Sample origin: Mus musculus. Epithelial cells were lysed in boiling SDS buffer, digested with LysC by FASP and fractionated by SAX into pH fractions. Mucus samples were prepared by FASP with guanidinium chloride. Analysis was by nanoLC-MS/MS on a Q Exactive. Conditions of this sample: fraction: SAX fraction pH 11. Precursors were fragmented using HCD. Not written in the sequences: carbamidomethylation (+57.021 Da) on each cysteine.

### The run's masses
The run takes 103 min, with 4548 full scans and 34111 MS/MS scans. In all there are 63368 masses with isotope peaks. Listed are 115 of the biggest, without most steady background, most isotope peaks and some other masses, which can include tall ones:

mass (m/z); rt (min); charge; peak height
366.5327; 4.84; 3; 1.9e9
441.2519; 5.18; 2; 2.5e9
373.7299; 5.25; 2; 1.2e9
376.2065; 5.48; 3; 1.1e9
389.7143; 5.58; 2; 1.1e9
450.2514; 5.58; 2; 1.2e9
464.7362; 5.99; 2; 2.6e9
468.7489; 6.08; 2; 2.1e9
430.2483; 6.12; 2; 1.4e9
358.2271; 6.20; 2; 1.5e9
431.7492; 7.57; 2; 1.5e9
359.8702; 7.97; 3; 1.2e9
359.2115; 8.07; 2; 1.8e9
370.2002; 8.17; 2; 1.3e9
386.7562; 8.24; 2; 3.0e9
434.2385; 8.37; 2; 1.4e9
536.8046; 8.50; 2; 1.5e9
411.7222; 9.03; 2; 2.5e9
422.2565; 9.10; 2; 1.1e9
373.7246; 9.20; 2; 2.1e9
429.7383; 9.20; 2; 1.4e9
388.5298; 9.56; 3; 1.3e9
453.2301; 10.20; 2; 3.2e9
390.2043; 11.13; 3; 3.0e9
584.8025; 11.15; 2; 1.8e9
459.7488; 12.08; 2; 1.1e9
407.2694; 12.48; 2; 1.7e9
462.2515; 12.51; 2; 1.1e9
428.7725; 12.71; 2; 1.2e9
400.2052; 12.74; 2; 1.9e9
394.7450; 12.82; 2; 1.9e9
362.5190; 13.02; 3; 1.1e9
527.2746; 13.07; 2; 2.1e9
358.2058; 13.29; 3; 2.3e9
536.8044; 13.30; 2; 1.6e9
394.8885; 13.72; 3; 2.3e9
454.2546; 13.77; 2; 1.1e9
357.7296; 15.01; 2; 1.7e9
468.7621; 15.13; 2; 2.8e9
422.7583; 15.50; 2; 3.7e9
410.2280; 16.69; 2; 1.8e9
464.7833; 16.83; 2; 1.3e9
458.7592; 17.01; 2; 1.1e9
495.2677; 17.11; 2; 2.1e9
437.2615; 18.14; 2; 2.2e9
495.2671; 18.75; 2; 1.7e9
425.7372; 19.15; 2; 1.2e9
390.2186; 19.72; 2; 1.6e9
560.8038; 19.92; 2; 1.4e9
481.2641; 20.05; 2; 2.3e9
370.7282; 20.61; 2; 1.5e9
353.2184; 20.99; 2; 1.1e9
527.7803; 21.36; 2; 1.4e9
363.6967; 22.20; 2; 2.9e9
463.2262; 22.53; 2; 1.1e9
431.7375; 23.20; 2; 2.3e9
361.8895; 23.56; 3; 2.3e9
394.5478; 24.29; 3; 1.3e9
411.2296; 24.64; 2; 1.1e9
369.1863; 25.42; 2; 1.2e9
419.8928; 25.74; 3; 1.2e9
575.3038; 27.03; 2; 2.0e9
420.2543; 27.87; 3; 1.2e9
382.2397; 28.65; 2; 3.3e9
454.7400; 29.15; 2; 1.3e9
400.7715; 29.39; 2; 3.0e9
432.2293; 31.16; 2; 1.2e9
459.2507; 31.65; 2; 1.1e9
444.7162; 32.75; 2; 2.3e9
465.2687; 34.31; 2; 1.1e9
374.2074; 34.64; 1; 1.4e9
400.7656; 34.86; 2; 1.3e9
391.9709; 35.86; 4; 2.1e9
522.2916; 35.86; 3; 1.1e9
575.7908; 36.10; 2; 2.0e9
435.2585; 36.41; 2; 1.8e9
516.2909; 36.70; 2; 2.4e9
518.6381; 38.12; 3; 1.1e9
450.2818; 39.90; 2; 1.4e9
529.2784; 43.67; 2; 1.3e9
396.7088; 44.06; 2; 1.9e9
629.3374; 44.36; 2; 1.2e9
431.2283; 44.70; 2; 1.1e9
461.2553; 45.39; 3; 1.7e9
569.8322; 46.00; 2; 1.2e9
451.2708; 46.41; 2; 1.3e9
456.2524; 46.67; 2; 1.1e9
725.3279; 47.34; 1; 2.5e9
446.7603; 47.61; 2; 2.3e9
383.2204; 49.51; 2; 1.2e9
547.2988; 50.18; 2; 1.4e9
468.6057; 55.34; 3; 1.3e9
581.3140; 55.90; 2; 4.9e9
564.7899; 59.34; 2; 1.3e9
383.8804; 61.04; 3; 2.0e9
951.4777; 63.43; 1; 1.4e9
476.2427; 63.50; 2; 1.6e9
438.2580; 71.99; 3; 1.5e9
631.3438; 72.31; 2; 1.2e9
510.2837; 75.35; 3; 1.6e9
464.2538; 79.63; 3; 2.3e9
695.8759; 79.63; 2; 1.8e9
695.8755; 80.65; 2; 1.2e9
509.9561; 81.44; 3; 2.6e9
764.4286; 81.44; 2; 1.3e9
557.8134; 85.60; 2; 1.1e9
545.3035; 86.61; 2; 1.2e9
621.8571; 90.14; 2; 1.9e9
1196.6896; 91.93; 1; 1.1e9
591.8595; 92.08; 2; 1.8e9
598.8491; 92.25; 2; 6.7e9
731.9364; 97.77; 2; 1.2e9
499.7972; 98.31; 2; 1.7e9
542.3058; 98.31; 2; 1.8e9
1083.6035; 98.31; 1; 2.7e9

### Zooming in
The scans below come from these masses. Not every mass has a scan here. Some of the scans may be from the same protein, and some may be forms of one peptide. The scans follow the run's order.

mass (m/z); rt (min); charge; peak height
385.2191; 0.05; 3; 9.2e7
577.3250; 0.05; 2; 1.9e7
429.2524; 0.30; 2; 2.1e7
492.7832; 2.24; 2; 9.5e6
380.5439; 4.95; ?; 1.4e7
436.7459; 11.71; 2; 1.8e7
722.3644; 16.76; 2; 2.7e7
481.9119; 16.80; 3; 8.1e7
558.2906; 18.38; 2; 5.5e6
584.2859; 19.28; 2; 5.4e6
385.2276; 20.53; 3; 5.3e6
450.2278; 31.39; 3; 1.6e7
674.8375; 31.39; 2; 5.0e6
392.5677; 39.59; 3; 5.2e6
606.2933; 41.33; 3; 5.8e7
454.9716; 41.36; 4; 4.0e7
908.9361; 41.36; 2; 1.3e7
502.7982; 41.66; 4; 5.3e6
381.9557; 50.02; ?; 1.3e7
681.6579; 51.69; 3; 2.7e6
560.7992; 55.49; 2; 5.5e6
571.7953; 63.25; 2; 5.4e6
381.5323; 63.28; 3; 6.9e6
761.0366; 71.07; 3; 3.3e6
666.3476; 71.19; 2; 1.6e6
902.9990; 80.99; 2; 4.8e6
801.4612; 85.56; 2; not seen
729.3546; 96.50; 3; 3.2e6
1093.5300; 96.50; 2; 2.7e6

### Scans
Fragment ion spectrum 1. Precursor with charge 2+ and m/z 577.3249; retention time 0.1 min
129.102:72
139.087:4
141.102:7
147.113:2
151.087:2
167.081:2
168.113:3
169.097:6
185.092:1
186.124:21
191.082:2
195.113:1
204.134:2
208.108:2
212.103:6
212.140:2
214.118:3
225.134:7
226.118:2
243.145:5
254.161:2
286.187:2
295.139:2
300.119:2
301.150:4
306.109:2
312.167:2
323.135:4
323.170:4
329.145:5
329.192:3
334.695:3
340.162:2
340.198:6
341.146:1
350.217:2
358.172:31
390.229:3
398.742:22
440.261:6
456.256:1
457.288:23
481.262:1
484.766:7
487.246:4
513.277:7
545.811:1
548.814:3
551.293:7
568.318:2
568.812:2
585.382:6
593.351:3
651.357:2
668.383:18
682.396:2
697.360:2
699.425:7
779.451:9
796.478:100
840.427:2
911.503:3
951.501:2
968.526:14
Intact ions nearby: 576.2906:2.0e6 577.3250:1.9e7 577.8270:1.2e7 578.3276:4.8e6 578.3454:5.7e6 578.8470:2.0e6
Top candidate: GKGDPNKPRGK (0.99)
Identified fragments:
y1-18 129.102
y1 147.113
b2-18 168.113
b2-17 169.097
b2 186.124
y2 204.134
internal-PN 212.103
b3-18 225.134
b3-17 226.118
b3 243.145
internal-PR 254.161
internal-KGD 301.150
b4-18 340.162
internal-PNK 340.198
b4-17 341.146
y6(2+) 350.217
b4 358.172
y7-17(2+) 390.229
y7(2+) 398.742
y4-17 440.261
y8(2+) 456.256
y4 457.288
y9(2+) 484.766
y10(2+) 548.814
precursor-18(2+) 568.318
precursor-17(2+) 568.812
y5 585.382
internal-PNKPR 593.351
y6-17 682.396
b7 697.360
y6 699.425
y7-17 779.451
y7 796.478
y8 911.503
y9-17 951.501
y9 968.526

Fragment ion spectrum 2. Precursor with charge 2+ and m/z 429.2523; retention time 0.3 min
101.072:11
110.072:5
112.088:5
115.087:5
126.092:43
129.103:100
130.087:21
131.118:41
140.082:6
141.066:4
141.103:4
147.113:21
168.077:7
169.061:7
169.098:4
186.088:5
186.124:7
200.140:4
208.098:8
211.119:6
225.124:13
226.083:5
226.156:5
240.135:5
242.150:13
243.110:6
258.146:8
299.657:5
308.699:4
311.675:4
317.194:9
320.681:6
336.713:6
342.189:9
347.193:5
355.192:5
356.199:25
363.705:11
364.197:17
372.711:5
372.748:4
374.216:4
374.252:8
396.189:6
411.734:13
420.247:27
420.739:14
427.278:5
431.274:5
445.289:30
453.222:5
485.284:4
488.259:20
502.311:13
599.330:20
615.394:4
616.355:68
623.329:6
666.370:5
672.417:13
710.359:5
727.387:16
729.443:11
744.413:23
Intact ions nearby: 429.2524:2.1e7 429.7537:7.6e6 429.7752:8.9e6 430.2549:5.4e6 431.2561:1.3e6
Top candidate: LQNARQK (0.99)
Identified fragments:
imm Q 101.072
imm R-17 112.088
y1-18 129.103
y1-17 130.087
y1 147.113
b2-17 225.124
b2 242.150
y2-17 258.146
internal-NAR 342.189
b6-18(2+) 347.193
y6-17(2+) 364.197
y6(2+) 372.711
precursor-18(2+) 420.247
precursor-17(2+) 420.739
y3 431.274
y4-17 485.284
y4 502.311
y5-17 599.330
y5 616.355
y6-17 727.387
y6 744.413

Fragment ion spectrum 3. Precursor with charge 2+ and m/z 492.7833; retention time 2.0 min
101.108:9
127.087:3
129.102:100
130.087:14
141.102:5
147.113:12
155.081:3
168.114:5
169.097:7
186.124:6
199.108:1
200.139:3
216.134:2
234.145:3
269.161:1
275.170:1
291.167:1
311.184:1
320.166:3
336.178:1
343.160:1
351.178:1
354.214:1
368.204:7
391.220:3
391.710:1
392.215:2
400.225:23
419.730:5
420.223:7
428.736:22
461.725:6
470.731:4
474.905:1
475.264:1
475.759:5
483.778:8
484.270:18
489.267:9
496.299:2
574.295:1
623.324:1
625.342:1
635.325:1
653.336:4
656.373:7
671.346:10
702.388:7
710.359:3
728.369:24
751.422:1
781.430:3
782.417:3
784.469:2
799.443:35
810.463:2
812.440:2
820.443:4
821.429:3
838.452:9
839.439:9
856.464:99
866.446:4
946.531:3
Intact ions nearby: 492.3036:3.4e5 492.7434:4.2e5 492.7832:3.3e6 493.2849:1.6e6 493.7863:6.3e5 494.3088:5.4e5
Top candidate: KGPGRPTGSK (0.99)
Identified fragments:
a1 101.108
internal-GP-28 127.087
y1-18 129.102
y1-17 130.087
y1 147.113
internal-GP 155.081
b2-18 168.114
b2-17 169.097
b2 186.124
internal-PT 199.108
y2-18 216.134
y2 234.145
y3 291.167
internal-PGR 311.184
internal-PTGS 343.160
internal-GPGR 368.204
y8-18(2+) 391.220
y8-17(2+) 391.710
y4 392.215
y8(2+) 400.225
b9(2+) 419.730
y9-17(2+) 420.223
y9(2+) 428.736
precursor-18(2+) 483.778
precursor-17(2+) 484.270
y5 489.267
b5 496.299
y7 702.388
b8 751.422
y8-18 781.430
y8-17 782.417
y8 799.443
a9 810.463
b9-18 820.443
b9-17 821.429
b9 838.452
y9-17 839.439
y9 856.464

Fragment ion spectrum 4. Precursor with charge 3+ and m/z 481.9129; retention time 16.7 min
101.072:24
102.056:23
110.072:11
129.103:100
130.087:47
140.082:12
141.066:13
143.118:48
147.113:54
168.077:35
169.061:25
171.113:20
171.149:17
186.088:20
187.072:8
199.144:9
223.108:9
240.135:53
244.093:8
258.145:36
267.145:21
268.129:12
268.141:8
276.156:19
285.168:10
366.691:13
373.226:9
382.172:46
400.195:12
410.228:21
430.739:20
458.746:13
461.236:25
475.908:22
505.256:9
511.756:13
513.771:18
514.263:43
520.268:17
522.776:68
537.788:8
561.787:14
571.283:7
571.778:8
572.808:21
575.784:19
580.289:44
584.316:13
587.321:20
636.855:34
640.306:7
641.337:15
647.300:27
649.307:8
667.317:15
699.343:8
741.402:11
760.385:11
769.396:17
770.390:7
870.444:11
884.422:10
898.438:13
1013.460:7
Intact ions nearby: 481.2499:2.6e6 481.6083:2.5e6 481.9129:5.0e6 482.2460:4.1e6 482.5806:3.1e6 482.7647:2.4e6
Top candidate: QGVDQRLGEGQEK (0.99)
Identified fragments:
a1 101.072
imm E 102.056
y1-18 129.103
y1-17 130.087
internal-LG-28 143.118
y1 147.113
b2-18 168.077
b2-17 169.061
internal-LG 171.113
b2 186.088
internal-GE 187.072
internal-DQ 244.093
y2-18 258.145
b3-18 267.145
b3-17 268.129
y2 276.156
internal-QR 285.168
b4-18 382.172
internal-DQR 400.195
y8(2+) 458.746
y4 461.236
precursor-18(3+) 475.908
b10-18(2+) 511.756
y9-18(2+) 513.771
y9-17(2+) 514.263
y9(2+) 522.776
y10-18(2+) 571.283
y10-17(2+) 571.778
b11-18(2+) 575.784
y10(2+) 580.289
b12-18(2+) 640.306
y6 647.300
b12(2+) 649.307
b6-17 667.317
y7 760.385

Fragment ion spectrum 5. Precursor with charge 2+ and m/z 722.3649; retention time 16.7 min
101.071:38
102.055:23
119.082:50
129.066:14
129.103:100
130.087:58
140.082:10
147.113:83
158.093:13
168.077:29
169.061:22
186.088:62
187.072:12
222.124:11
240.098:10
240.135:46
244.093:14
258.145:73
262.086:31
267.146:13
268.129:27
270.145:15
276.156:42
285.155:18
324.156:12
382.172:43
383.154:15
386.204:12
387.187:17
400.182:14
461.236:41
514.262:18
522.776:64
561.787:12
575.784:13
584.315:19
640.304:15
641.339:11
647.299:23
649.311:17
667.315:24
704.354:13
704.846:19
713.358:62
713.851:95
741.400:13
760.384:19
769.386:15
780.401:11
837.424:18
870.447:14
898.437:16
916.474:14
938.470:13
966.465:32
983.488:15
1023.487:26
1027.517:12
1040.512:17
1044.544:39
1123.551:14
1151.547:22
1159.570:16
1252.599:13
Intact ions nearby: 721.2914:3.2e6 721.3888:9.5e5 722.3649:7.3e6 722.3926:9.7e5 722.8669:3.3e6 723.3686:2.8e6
The same neutral mass as scan 4, in a different charge state and at about the same time. Shared peaks include that scan's b2, b12(2+), y1, y2, y4, y6, y7 and y9(2+).
Top candidate: QGVDQRLGEGQEK (0.99)
Identified fragments:
a1 101.071
imm E 102.055
y1-18 129.103
y1-17 130.087
y1 147.113
a2 158.093
b2-18 168.077
b2-17 169.061
b2 186.088
internal-GE 187.072
internal-DQ 244.093
y2-18 258.145
b3-18 267.146
b3-17 268.129
y2 276.156
b3 285.155
y6(2+) 324.156
b4-18 382.172
b4-17 383.154
y3-18 386.204
y3-17 387.187
b4 400.182
y4 461.236
y9-17(2+) 514.262
y9(2+) 522.776
b11-18(2+) 575.784
b12-18(2+) 640.304
y6 647.299
b12(2+) 649.311
b6-17 667.315
precursor-18(2+) 713.358
precursor-17(2+) 713.851
y7 760.384
b7-17 780.401
b8-17 837.424
b9-17 966.465
b9 983.488
b10-17 1023.487
y9-17 1027.517
b10 1040.512
y9 1044.544
b11-17 1151.547
y10 1159.570

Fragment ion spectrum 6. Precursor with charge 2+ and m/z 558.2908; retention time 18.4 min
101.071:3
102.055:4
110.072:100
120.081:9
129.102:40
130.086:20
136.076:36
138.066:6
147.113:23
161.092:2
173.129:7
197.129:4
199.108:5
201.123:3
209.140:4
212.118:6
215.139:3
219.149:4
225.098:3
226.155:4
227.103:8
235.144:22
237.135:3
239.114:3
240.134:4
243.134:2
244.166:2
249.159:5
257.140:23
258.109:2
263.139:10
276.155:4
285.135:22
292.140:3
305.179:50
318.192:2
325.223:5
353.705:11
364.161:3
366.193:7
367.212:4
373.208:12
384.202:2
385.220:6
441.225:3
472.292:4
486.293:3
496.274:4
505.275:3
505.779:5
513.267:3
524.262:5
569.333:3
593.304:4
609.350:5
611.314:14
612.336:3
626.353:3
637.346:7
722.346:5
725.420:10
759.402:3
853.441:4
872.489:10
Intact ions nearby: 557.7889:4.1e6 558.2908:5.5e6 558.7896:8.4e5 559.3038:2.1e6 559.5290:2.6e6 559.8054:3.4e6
Top candidate: VYLEPEHTK (0.98)
Identified fragments:
imm E 102.055
imm H 110.072
y1-18 129.102
y1-17 130.086
imm Y 136.076
y1 147.113
internal-EP-28 199.108
internal-LE-28 215.139
internal-EP 227.103
a2 235.144
internal-HT 239.114
internal-LE 243.134
b2 263.139
internal-PEH 364.161
y3-18 367.212
y3 385.220
y5-18 593.304
y5 611.314
y6-18 722.346
y7 853.441

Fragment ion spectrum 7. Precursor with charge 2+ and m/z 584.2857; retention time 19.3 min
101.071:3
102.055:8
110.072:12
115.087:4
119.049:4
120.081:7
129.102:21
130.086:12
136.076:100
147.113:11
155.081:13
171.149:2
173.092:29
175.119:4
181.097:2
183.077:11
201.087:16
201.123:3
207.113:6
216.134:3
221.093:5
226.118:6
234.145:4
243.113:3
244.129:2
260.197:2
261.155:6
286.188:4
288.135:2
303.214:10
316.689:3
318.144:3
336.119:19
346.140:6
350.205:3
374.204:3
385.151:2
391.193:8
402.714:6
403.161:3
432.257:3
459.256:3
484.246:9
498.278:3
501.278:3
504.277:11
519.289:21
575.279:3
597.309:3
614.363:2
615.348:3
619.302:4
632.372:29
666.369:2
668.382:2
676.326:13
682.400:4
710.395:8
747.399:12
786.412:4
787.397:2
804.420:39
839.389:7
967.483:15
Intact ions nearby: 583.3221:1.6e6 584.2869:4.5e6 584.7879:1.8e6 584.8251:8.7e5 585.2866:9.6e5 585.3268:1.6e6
Top candidate: EAYGDLSERK (0.99)
Identified fragments:
a1 102.055
y1-18 129.102
y1-17 130.086
imm Y 136.076
y1 147.113
a2 173.092
b2-18 183.077
b2 201.087
internal-LS 201.123
internal-YG 221.093
y2-17 286.188
y2 303.214
y5(2+) 316.689
internal-YGD 336.119
b3-18 346.140
y6(2+) 374.204
y7(2+) 402.714
b4-18 403.161
y3 432.257
y8(2+) 484.246
y4-18 501.278
y4 519.289
precursor-18(2+) 575.279
y5-18 614.363
y5-17 615.348
y5 632.372
y6 747.399
y7-18 786.412
y7-17 787.397
y7 804.420
y8 967.483

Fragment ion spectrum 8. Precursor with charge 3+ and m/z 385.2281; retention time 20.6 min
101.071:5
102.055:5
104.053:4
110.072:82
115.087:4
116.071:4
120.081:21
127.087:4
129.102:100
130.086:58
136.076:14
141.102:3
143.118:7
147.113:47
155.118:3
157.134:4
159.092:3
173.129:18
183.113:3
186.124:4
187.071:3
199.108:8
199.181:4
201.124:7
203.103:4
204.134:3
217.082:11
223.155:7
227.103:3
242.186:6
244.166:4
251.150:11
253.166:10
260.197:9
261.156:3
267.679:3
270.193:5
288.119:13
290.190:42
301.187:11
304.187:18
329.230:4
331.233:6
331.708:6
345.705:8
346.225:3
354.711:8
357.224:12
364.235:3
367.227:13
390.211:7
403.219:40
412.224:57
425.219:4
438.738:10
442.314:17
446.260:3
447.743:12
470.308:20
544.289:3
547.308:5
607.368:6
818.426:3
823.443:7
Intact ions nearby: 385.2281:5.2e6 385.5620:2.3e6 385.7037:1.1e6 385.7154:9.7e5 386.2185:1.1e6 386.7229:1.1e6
Top candidate: LRSLHTDALK (0.99)
Identified fragments:
imm H 110.072
b2-17(2+) 127.087
y1-18 129.102
y1-17 130.086
y1 147.113
internal-SL-28 173.129
internal-SL-18 183.113
internal-DA 187.071
internal-SL 201.124
internal-TD 217.082
internal-LH-28 223.155
y2-18 242.186
internal-LH 251.150
b2-17 253.166
y2 260.197
b2 270.193
internal-TDA 288.119
b5(2+) 304.187
a3 329.230
y3 331.233
b6-18(2+) 345.705
b6(2+) 354.711
b3 357.224
b7-18(2+) 403.219
b7(2+) 412.224
b8-18(2+) 438.738
a4 442.314
y4 446.260
b8(2+) 447.743
b4 470.308
y5 547.308
b5 607.368
b7 823.443

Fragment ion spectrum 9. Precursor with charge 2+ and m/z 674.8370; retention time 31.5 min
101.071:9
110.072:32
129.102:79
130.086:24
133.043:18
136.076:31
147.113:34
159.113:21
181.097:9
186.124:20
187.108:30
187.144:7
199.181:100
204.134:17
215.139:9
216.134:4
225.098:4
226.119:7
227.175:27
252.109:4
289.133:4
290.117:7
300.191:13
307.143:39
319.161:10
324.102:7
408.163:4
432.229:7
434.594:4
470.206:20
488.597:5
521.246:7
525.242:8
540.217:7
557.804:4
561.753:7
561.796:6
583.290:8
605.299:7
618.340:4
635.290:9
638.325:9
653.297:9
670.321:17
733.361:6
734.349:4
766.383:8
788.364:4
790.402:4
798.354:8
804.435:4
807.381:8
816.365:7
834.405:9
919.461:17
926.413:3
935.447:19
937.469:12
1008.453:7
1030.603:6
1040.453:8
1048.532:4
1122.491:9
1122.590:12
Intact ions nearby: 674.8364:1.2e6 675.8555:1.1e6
Top candidate: LLNSNHSLYCK (0.99)
Identified fragments:
imm H 110.072
y1-18 129.102
y1-17 130.086
imm C(cam) 133.043
imm Y 136.076
y1 147.113
a2 199.181
internal-HS 225.098
b2 227.175
internal-NH 252.109
y2-18 289.133
y2-17 290.117
y2 307.143
internal-YC 324.102
y3 470.206
y9(2+) 561.753
y4 583.290
y5-17 653.297
y5 670.321
b7 766.383
y6 807.381
y8 1008.453
y9 1122.491

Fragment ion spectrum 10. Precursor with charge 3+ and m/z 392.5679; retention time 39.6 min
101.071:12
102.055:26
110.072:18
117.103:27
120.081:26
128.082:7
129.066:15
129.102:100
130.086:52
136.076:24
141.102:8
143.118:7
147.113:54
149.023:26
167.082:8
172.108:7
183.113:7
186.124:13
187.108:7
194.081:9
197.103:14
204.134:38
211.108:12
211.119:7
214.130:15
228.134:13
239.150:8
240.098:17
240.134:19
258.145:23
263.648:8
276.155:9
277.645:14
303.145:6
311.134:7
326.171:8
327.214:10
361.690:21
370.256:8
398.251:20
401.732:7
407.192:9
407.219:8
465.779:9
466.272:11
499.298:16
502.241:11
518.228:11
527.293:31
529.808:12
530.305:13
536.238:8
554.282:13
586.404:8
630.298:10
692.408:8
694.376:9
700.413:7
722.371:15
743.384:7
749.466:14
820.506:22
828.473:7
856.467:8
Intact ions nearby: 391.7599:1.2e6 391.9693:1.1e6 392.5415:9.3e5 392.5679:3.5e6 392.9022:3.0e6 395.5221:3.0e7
Top candidate: VQQAYRLLGK (0.99)
Identified fragments:
imm Q 101.071
y1-18 129.102
y1-17 130.086
imm Y 136.076
y1 147.113
y2-18 186.124
y2-17 187.108
y2 204.134
b2-17 211.108
b2 228.134
y8-17(2+) 466.272
y9-17(2+) 530.305
y5 586.404
y6 749.466
y7 820.506
Probably co-isolated: GRIAELEMEK (3+), giving b2 214.130, y2 276.155, b3 327.214, b4 398.251, b5 527.293, y4 536.238

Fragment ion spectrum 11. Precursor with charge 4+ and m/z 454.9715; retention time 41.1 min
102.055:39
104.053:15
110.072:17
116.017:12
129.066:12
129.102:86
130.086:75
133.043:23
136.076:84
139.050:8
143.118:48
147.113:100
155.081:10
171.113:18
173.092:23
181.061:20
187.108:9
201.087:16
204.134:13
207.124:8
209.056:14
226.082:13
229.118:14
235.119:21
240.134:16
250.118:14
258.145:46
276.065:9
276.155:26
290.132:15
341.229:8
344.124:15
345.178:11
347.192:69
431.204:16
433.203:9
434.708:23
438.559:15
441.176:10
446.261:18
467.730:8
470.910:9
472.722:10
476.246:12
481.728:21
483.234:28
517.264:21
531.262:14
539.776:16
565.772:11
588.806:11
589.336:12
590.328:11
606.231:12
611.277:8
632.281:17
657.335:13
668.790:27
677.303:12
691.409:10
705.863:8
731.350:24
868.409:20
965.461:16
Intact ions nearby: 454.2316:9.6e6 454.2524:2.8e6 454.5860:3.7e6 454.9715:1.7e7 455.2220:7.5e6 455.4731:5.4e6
Top candidate: ENYPHVRTVCDVAEK (0.99)
Identified fragments:
a1 102.055
imm H 110.072
y1-18 129.102
y1-17 130.086
imm C(cam) 133.043
imm Y 136.076
internal-VA-28 143.118
y1 147.113
internal-VA 171.113
internal-AE-28 173.092
internal-AE 201.087
internal-PH-28 207.124
b2-18 226.082
internal-PH 235.119
y2-18 258.145
internal-CD 276.065
y2 276.155
y3 347.192
y11(3+) 438.559
y4 446.261
y12(3+) 470.910
b9-18(2+) 539.776
y10(2+) 588.806
y11(2+) 657.335
b11-18(2+) 677.303
y12(2+) 705.863

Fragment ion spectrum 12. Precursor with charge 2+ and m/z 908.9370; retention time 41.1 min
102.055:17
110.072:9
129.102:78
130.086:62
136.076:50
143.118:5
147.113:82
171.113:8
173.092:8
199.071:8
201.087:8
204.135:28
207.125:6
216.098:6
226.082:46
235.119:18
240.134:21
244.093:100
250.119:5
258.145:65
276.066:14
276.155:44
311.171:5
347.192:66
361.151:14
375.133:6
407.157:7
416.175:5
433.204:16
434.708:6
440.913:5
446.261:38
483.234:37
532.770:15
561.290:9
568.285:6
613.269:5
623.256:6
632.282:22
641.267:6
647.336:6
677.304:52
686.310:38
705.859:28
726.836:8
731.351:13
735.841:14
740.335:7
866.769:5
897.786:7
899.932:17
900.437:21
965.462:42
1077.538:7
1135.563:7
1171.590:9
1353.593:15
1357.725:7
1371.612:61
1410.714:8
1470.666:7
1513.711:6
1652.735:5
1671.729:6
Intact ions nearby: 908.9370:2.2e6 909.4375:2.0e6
Same neutral mass as scan 11, at another charge and at about the same time. Shared peaks include scan 11's y1, y2, y3, y4 and y12(2+).
Top candidate: ENYPHVRTVCDVAEK (0.99)
Identified fragments:
a1 102.055
imm H 110.072
y1-18 129.102
y1-17 130.086
imm Y 136.076
internal-VA-28 143.118
y1 147.113
internal-VA 171.113
internal-AE-28 173.092
internal-AE 201.087
internal-PH-28 207.125
a2 216.098
b2-18 226.082
internal-PH 235.119
b2 244.093
y2-18 258.145
internal-CD 276.066
y2 276.155
y3 347.192
internal-TVC 361.151
internal-VCD 375.133
b3 407.157
y4 446.261
y5 561.290
a5 613.269
b5-18 623.256
b5 641.267
b11-18(2+) 677.304
b11(2+) 686.310
y12(2+) 705.859
b12-18(2+) 726.836
b12(2+) 735.841
b6 740.335
precursor-18(2+) 899.932
precursor-18(2+)+i 900.437
y9 1077.538
b11-18 1353.593
b11 1371.612
y12 1410.714
b12 1470.666
b14-18 1652.735

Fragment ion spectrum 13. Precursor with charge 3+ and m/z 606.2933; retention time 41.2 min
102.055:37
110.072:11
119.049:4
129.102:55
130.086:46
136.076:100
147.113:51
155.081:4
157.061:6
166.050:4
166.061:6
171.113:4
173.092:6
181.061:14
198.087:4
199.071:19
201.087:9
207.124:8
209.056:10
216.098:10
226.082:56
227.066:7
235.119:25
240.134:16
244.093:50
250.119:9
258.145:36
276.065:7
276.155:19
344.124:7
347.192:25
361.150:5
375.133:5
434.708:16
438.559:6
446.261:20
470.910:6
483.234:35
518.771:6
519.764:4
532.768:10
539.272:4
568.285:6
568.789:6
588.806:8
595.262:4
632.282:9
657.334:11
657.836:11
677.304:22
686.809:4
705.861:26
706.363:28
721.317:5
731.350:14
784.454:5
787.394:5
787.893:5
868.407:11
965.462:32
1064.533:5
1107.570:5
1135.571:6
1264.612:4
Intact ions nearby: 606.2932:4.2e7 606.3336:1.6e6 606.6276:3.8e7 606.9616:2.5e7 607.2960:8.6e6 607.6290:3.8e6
The same neutral mass as scan 11, in a different charge state and at about the same time. Shared peaks include scan 11's y1, y2, y3, y4, y10(2+), y11(2+), y12(2+) and y12(3+).
Top candidate: ENYPHVRTVCDVAEK (0.99)
Identified fragments:
a1 102.055
imm H 110.072
y1-18 129.102
y1-17 130.086
imm Y 136.076
y1 147.113
internal-VA 171.113
internal-AE-28 173.092
internal-AE 201.087
internal-PH-28 207.124
a2 216.098
b2-18 226.082
b2-17 227.066
internal-PH 235.119
b2 244.093
y2-18 258.145
internal-CD 276.065
y2 276.155
y3 347.192
internal-VCD 375.133
y4 446.261
y12(3+) 470.910
y9(2+) 539.272
y10(2+) 588.806
y11(2+) 657.334
y11(2+)+i 657.836
b11-18(2+) 677.304
y12(2+) 705.861
y12(2+)+i 706.363
y6 721.317
y13(2+) 787.394
y13(2+)+i 787.893

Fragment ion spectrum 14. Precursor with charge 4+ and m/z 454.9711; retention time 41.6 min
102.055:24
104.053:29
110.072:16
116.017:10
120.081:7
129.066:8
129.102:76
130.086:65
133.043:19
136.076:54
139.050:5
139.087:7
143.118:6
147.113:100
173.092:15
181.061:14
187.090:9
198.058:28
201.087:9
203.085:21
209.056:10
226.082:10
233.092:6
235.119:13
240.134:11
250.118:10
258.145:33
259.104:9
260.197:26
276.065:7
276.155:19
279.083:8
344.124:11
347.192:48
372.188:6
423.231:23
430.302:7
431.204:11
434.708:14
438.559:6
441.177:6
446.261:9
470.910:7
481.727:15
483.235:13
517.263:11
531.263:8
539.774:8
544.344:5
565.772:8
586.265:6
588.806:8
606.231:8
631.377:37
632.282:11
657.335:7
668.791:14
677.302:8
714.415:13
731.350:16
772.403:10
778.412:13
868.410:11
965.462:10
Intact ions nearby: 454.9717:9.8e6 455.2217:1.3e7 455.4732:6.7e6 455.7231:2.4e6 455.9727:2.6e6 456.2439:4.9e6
Same precursor as scan 11. Recurring here: that scan's y1, y2, y3, y4, y10(2+), y11(2+), y11(3+) and y12(3+).
Top candidate: ENYPHVRTVCDVAEK (0.99)
Identified fragments:
a1 102.055
imm H 110.072
y1-18 129.102
y1-17 130.086
imm C(cam) 133.043
imm Y 136.076
y1 147.113
b2-18 226.082
y2-18 258.145
y2 276.155
y3 347.192
y11(3+) 438.559
y4 446.261
y12(3+) 470.910
b9-18(2+) 539.774
y10(2+) 588.806
y11(2+) 657.335
b11-18(2+) 677.302

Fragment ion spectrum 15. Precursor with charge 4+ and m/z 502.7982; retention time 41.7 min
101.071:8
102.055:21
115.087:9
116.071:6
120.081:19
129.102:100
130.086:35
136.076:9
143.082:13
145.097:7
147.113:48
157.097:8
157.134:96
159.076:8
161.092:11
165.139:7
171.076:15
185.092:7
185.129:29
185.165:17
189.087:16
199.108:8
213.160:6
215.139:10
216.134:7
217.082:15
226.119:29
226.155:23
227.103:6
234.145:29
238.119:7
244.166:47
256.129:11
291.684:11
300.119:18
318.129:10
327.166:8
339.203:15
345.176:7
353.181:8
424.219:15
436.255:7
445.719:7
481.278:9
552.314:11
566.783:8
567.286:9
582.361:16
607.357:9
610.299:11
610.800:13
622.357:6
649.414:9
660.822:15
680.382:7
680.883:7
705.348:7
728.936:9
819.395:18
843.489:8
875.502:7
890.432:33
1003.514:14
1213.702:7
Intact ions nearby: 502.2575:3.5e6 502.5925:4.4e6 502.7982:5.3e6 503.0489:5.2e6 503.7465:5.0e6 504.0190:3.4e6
Top candidate: KPPSAAPEGPRKPLPQIPK (0.90)
Identified fragments:
imm Q 101.071
imm E 102.055
y1-18 129.102
y1-17 130.086
y1 147.113
b2 226.155
internal-PSA-18 238.119
y2 244.166
internal-PSA 256.129
y5(2+) 291.684
internal-PSAA 327.166
internal-LPQ 339.203
internal-PPSA 353.181
internal-PPSAA 424.219
internal-PLPQ 436.255
b5 481.278
b6 552.314
y5 582.361
y13(2+) 728.936
y16(2+) 843.489

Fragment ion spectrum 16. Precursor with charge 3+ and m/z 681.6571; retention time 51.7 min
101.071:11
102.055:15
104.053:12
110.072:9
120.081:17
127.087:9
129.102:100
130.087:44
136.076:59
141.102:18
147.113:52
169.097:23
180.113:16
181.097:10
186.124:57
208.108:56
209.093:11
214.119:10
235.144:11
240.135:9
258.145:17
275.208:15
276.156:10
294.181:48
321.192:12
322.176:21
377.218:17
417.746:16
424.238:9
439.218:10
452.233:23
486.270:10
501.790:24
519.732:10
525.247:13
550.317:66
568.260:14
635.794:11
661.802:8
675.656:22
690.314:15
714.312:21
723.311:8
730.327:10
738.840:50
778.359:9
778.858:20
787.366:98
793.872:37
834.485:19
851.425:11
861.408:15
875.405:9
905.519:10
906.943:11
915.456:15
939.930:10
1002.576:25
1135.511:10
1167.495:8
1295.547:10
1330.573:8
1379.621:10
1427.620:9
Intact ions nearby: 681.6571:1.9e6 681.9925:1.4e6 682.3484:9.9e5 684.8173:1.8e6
Top candidate: QPLMPPGPGRNEESNYEK (0.90)
Identified fragments:
a1 101.071
imm E 102.055
imm M 104.053
y1-18 129.102
y1-17 130.087
imm Y 136.076
y1 147.113
b2-18 208.108
b2-17 209.093
y2-18 258.145
y2 276.156
b3-18 321.192
b3-17 322.176
y3 439.218
b4-18 452.233
y11(2+) 661.802
precursor-18(3+) 675.656
y12(2+) 690.314
y13-17(2+) 730.327
y13(2+) 738.840
y14-18(2+) 778.359
y14-17(2+) 778.858
y14(2+) 787.366
b15-18(2+) 793.872
b16-18(2+) 875.405
b17-18(2+) 939.930
y12 1379.621

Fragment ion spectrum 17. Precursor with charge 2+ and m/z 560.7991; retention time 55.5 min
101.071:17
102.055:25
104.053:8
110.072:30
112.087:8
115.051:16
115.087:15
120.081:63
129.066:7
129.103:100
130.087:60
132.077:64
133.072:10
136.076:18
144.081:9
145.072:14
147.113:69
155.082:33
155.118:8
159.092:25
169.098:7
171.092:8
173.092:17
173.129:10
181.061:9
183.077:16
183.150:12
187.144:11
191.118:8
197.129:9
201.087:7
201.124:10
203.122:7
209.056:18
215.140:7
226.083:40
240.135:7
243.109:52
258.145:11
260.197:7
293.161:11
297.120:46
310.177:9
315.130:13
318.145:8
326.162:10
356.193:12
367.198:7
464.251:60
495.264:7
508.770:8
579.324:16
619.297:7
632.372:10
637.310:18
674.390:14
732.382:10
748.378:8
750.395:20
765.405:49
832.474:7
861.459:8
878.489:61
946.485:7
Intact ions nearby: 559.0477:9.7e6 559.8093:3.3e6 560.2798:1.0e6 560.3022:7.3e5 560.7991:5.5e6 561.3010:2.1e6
Top candidate: NQLWRFEK (0.99)
Identified fragments:
imm Q 101.071
imm E 102.055
imm R-17 112.087
imm F 120.081
y1-18 129.103
y1-17 130.087
y1 147.113
imm W 159.092
b2-17 226.083
b2 243.109
y2-18 258.145
b3 356.193
y7-17(2+) 495.264
y4 579.324
internal-WRFE 619.297
y5-17 748.378
y5 765.405
y6-17 861.459
y6 878.489

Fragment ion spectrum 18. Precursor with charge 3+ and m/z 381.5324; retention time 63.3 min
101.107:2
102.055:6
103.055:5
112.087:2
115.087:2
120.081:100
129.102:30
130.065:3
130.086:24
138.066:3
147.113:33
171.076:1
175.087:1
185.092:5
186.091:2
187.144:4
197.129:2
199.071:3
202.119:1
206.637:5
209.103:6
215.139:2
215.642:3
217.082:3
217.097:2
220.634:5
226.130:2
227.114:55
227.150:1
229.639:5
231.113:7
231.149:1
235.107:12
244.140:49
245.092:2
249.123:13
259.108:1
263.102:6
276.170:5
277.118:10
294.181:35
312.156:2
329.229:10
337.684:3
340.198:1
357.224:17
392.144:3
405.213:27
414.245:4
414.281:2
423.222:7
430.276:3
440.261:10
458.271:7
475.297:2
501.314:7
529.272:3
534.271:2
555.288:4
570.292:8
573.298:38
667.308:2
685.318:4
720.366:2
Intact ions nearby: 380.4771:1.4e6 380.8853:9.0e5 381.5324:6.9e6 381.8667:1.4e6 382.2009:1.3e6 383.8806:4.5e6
Top candidate: SRITDFEFK (0.99)
Identified fragments:
imm K 101.107
imm E 102.055
imm R-17 112.087
imm F 120.081
y1-18 129.102
y1-17 130.086
y1 147.113
internal-IT-28 187.144
internal-IT-18 197.129
internal-TD-18 199.071
internal-IT 215.139
internal-TD 217.082
b4-18(2+) 220.634
b2-18 226.130
b2-17 227.114
b4(2+) 229.639
internal-DF-28 235.107
b2 244.140
internal-FE-28 249.123
internal-FE-18 259.108
internal-DF 263.102
y2-18 276.170
internal-FE 277.118
y2 294.181
a3 329.229
b3-17 340.198
b3 357.224
internal-DFE 392.144
y3-18 405.213
y3 423.222
a4 430.276
b4-18 440.261
b4 458.271
b5-18 555.288
y4 570.292
b5 573.298
y5-18 667.308
y5 685.318
b6 720.366

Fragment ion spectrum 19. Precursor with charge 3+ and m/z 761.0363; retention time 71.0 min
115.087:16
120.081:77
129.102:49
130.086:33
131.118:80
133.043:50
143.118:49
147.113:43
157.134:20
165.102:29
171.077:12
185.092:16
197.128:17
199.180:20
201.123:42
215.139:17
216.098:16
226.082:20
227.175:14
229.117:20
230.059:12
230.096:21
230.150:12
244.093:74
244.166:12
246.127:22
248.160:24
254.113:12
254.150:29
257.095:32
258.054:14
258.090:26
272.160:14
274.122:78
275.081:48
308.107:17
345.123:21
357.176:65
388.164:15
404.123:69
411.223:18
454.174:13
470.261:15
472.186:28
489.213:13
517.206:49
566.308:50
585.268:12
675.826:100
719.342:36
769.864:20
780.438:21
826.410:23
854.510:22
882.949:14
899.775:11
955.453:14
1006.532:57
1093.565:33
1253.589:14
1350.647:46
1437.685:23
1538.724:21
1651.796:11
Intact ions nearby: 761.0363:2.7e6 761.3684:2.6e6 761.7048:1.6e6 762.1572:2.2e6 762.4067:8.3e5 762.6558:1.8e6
Top candidate: ICNEILTSPCSPENRVYTK (0.99)
Identified fragments:
y1-18 129.102
y1-17 130.086
imm C(cam) 133.043
y1 147.113
y2-18 230.150
a2 246.127
y2 248.160
b2 274.122
internal-SPC 345.123
internal-NEI 357.176
b3 388.164
internal-CNE 404.123
y3 411.223
internal-NEIL 470.261
a4 489.213
b4 517.206
y11(2+) 675.826
y12(2+) 719.342
y13(2+) 769.864
y6 780.438
y14(2+) 826.410
y15(2+) 882.949
y8 1006.532
y9 1093.565
y10 1253.589
y11 1350.647
y12 1437.685
y13 1538.724
y14 1651.796

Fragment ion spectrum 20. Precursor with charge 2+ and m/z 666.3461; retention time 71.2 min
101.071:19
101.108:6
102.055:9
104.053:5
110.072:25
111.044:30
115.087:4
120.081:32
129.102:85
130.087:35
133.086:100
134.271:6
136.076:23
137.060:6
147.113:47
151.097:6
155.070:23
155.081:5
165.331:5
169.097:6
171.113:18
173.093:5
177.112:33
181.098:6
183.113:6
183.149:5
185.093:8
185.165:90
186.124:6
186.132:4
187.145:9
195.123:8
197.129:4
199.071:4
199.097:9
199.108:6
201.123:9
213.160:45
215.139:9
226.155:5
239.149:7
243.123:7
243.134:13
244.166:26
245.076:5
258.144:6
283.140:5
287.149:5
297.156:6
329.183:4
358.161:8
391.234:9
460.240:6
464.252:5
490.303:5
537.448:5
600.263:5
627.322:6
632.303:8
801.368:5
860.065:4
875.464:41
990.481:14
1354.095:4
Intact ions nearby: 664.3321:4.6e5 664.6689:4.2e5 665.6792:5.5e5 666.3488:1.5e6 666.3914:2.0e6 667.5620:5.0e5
Top candidate: VLEDPSSNVFPK (0.99)
Identified fragments:
imm K 101.108
imm E 102.055
imm F 120.081
y1-18 129.102
y1-17 130.087
y1 147.113
a2 185.165
b2 213.160
y2-18 226.155
y2 244.166
internal-LED 358.161
y3 391.234
y4 490.303
internal-PSSNVF 632.303
y8 875.464
y9 990.481

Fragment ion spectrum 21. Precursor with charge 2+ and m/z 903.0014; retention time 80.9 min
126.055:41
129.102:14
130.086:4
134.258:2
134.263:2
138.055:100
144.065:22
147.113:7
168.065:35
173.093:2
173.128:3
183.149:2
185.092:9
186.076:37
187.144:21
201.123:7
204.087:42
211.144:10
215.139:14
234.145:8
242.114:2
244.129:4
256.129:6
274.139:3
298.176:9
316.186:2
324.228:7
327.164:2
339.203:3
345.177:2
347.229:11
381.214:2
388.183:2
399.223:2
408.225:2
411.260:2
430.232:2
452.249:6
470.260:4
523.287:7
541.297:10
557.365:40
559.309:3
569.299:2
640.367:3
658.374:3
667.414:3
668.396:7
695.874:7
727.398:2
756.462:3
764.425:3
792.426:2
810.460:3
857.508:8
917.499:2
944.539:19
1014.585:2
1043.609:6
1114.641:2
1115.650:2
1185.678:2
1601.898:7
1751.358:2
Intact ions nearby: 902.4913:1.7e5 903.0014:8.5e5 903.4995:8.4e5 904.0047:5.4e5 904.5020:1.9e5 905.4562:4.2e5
Top candidate: TLTTAAVSTAQPILSK, carrying O-linked sugar of composition HexNAc1 (+203.079 Da) at an undetermined site (0.90)
Identified fragments:
y1-18 129.102
y1-17 130.086
HexNAc fragment oxonium 138.055
HexNAc fragment oxonium 144.065
y1 147.113
HexNAc-2H2O oxonium 168.065
internal-TA 173.093
internal-LS-28 173.128
internal-PI-28 183.149
HexNAc-H2O oxonium 186.076
a2 187.144
internal-LS 201.123
HexNAc oxonium 204.087
internal-PI 211.144
b2 215.139
y2 234.145
internal-TAA 244.129
internal-TTA-18 256.129
internal-TTA 274.139
b3-18 298.176
b3 316.186
internal-PIL 324.228
internal-QPI 339.203
internal-TTAA 345.177
y3 347.229
internal-STAQ 388.183
b4-18 399.223
internal-PILS 411.260
b5-18 470.260
b6-18 541.297
y5 557.365
b6 559.309
b7-18 640.367
b7 658.374
y6-18 667.414
y6-17 668.396
b8-18 727.398
y7 756.462
y8 857.508
b10 917.499
y9 944.539
y10 1043.609
y11 1114.641
y11+i 1115.650
y12 1185.678
Y0 1601.898

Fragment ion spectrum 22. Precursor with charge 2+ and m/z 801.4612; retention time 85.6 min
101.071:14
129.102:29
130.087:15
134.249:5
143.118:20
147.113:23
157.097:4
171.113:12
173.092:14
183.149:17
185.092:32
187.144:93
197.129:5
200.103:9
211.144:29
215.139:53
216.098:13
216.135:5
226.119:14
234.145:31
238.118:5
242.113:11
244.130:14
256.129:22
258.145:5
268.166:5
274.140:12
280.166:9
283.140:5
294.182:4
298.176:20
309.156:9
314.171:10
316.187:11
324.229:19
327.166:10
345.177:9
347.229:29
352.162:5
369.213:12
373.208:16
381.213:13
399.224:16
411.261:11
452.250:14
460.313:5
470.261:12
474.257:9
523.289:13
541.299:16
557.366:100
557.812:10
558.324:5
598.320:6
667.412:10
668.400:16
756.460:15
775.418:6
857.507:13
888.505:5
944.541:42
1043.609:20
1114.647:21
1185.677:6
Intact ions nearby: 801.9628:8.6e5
Top candidate: TLTTAAVSTAQPILSK (0.99)
Identified fragments:
imm Q 101.071
y1-18 129.102
y1-17 130.087
internal-AV-28 143.118
y1 147.113
internal-AV 171.113
internal-TA 173.092
internal-PI-28 183.149
a2 187.144
b2-18 197.129
internal-AQ 200.103
internal-PI 211.144
b2 215.139
y2-18 216.135
internal-QP 226.119
y2 234.145
internal-TAA 244.130
internal-TTA-18 256.129
internal-AVS 258.145
internal-TTA 274.140
b3-18 298.176
b3 316.187
internal-PIL 324.229
internal-TTAA 345.177
y3 347.229
b4-18 399.224
internal-PILS 411.261
y4 460.313
b5-18 470.261
b6-18 541.299
y5 557.366
y6-18 667.412
y6-17 668.400
y7 756.460
y8 857.507
y9 944.541
y10 1043.609
y11 1114.647
y12 1185.677

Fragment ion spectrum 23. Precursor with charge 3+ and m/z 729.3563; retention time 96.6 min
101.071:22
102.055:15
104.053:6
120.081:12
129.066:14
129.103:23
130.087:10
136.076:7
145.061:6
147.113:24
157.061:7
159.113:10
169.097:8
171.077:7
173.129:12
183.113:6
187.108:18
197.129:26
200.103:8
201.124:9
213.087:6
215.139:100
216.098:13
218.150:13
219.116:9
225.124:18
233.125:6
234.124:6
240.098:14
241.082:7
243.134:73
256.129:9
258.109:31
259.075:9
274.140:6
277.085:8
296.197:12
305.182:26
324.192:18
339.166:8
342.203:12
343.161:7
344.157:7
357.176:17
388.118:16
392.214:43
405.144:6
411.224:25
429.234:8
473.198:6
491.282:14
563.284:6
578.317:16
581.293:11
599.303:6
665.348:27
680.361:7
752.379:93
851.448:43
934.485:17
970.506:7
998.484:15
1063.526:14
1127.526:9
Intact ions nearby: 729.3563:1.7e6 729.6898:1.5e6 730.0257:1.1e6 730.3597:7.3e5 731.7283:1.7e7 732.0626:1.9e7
Top candidate: ELVSSTVSGAQEM[Oxidation]VSSSVSSAK (0.99)
Identified fragments:
imm Q 101.071
a1 102.055
imm M 104.053
internal-GA 129.066
y1-18 129.103
y1-17 130.087
internal-SG 145.061
y1 147.113
internal-VS-28 159.113
internal-VS-18 169.097
internal-VS 187.108
internal-AQ 200.103
y2-17 201.124
a2 215.139
internal-SGA 216.098
y2 218.150
b2-18 225.124
internal-QE-18 240.098
b2 243.134
internal-VSS-18 256.129
internal-QE 258.109
internal-EM[Oxidation]-18 259.075
internal-VSS 274.140
internal-EM[Oxidation] 277.085
y3 305.182
b3-18 324.192
b3 342.203
internal-SGAQ 344.157
y4 392.214
internal-QEM[Oxidation] 405.144
b4-18 411.224
b4 429.234
y5 491.282
y6 578.317
b6-18 599.303
y7 665.348
y8 752.379
y9 851.448
y10-64 934.485
y10 998.484
y11-64 1063.526
y11 1127.526

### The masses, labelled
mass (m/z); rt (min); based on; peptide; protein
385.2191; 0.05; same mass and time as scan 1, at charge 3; GKGDPNKPRGK; Hmgb2
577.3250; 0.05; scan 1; GKGDPNKPRGK; Hmgb2
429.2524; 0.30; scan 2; LQNARQK; Plin3
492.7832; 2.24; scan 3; KGPGRPTGSK; Hmgb2
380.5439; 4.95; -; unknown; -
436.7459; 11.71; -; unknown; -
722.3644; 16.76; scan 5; QGVDQRLGEGQEK; Plin3
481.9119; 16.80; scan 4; QGVDQRLGEGQEK; Plin3
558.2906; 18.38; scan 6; VYLEPEHTK; Mob2
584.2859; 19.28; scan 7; EAYGDLSERK; Galnt4
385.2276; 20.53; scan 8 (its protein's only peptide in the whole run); LRSLHTDALK; Peak1 (rests on one peptide)
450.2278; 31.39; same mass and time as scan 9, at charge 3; LLNSNHSLYCK; Ceacam20
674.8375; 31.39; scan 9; LLNSNHSLYCK; Ceacam20
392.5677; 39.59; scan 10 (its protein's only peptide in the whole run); VQQAYRLLGK; Vps50 (rests on one peptide)
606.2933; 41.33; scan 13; ENYPHVRTVCDVAEK; Plin3
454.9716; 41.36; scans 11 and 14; ENYPHVRTVCDVAEK; Plin3
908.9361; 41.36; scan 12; ENYPHVRTVCDVAEK; Plin3
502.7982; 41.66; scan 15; KPPSAAPEGPRKPLPQIPK; Ceacam20
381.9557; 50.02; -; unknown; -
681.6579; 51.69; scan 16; QPLMPPGPGRNEESNYEK; Ceacam20
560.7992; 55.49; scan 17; NQLWRFEK; Galnt4
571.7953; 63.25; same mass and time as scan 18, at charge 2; SRITDFEFK; Mob2
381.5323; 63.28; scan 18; SRITDFEFK; Mob2
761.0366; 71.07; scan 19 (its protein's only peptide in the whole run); ICNEILTSPCSPENRVYTK; Ncapg (rests on one peptide)
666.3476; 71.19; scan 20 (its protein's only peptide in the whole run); VLEDPSSNVFPK; Scyl3 (rests on one peptide)
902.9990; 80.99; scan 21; TLTTAAVSTAQPILSK and O-linked sugar of composition HexNAc1 (+203.079 Da), position not fixed by the fragments; Plin3
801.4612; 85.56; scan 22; TLTTAAVSTAQPILSK; Plin3
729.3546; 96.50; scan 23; ELVSSTVSGAQEM[Oxidation]VSSSVSSAK; Plin3
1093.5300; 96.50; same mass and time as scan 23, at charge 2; ELVSSTVSGAQEM[Oxidation]VSSSVSSAK; Plin3

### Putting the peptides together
- Scans 1 and 3: 2 peptides of High mobility group protein B2 (Hmgb2, P30681). These scans cover residues 2-12 and 173-182 of its 210 residues.
- Scans 2, 4, 5, 11, 12, 13, 14, 21, 22 and 23: 5 peptides of Perilipin-3 (Plin3, Q9DBG5). These scans cover residues 51-65, 69-84, 123-144, 262-268 and 288-300 of its 437 residues.
- Scans 6 and 18: 2 peptides of MOB kinase activator 2 (Mob2, Q8VI63). These scans cover residues 24-41 of its 235 residues.
- Scans 7 and 17: 2 peptides of Polypeptide N-acetylgalactosaminyltransferase 4 (Galnt4, O08832). These scans cover residues 404-413 and 571-578 of its 578 residues.
- Scans 9, 15 and 16: 3 peptides of Cell adhesion molecule CEACAM20 (Ceacam20, Q9D2Z1). These scans cover residues 525-572 of its 577 residues.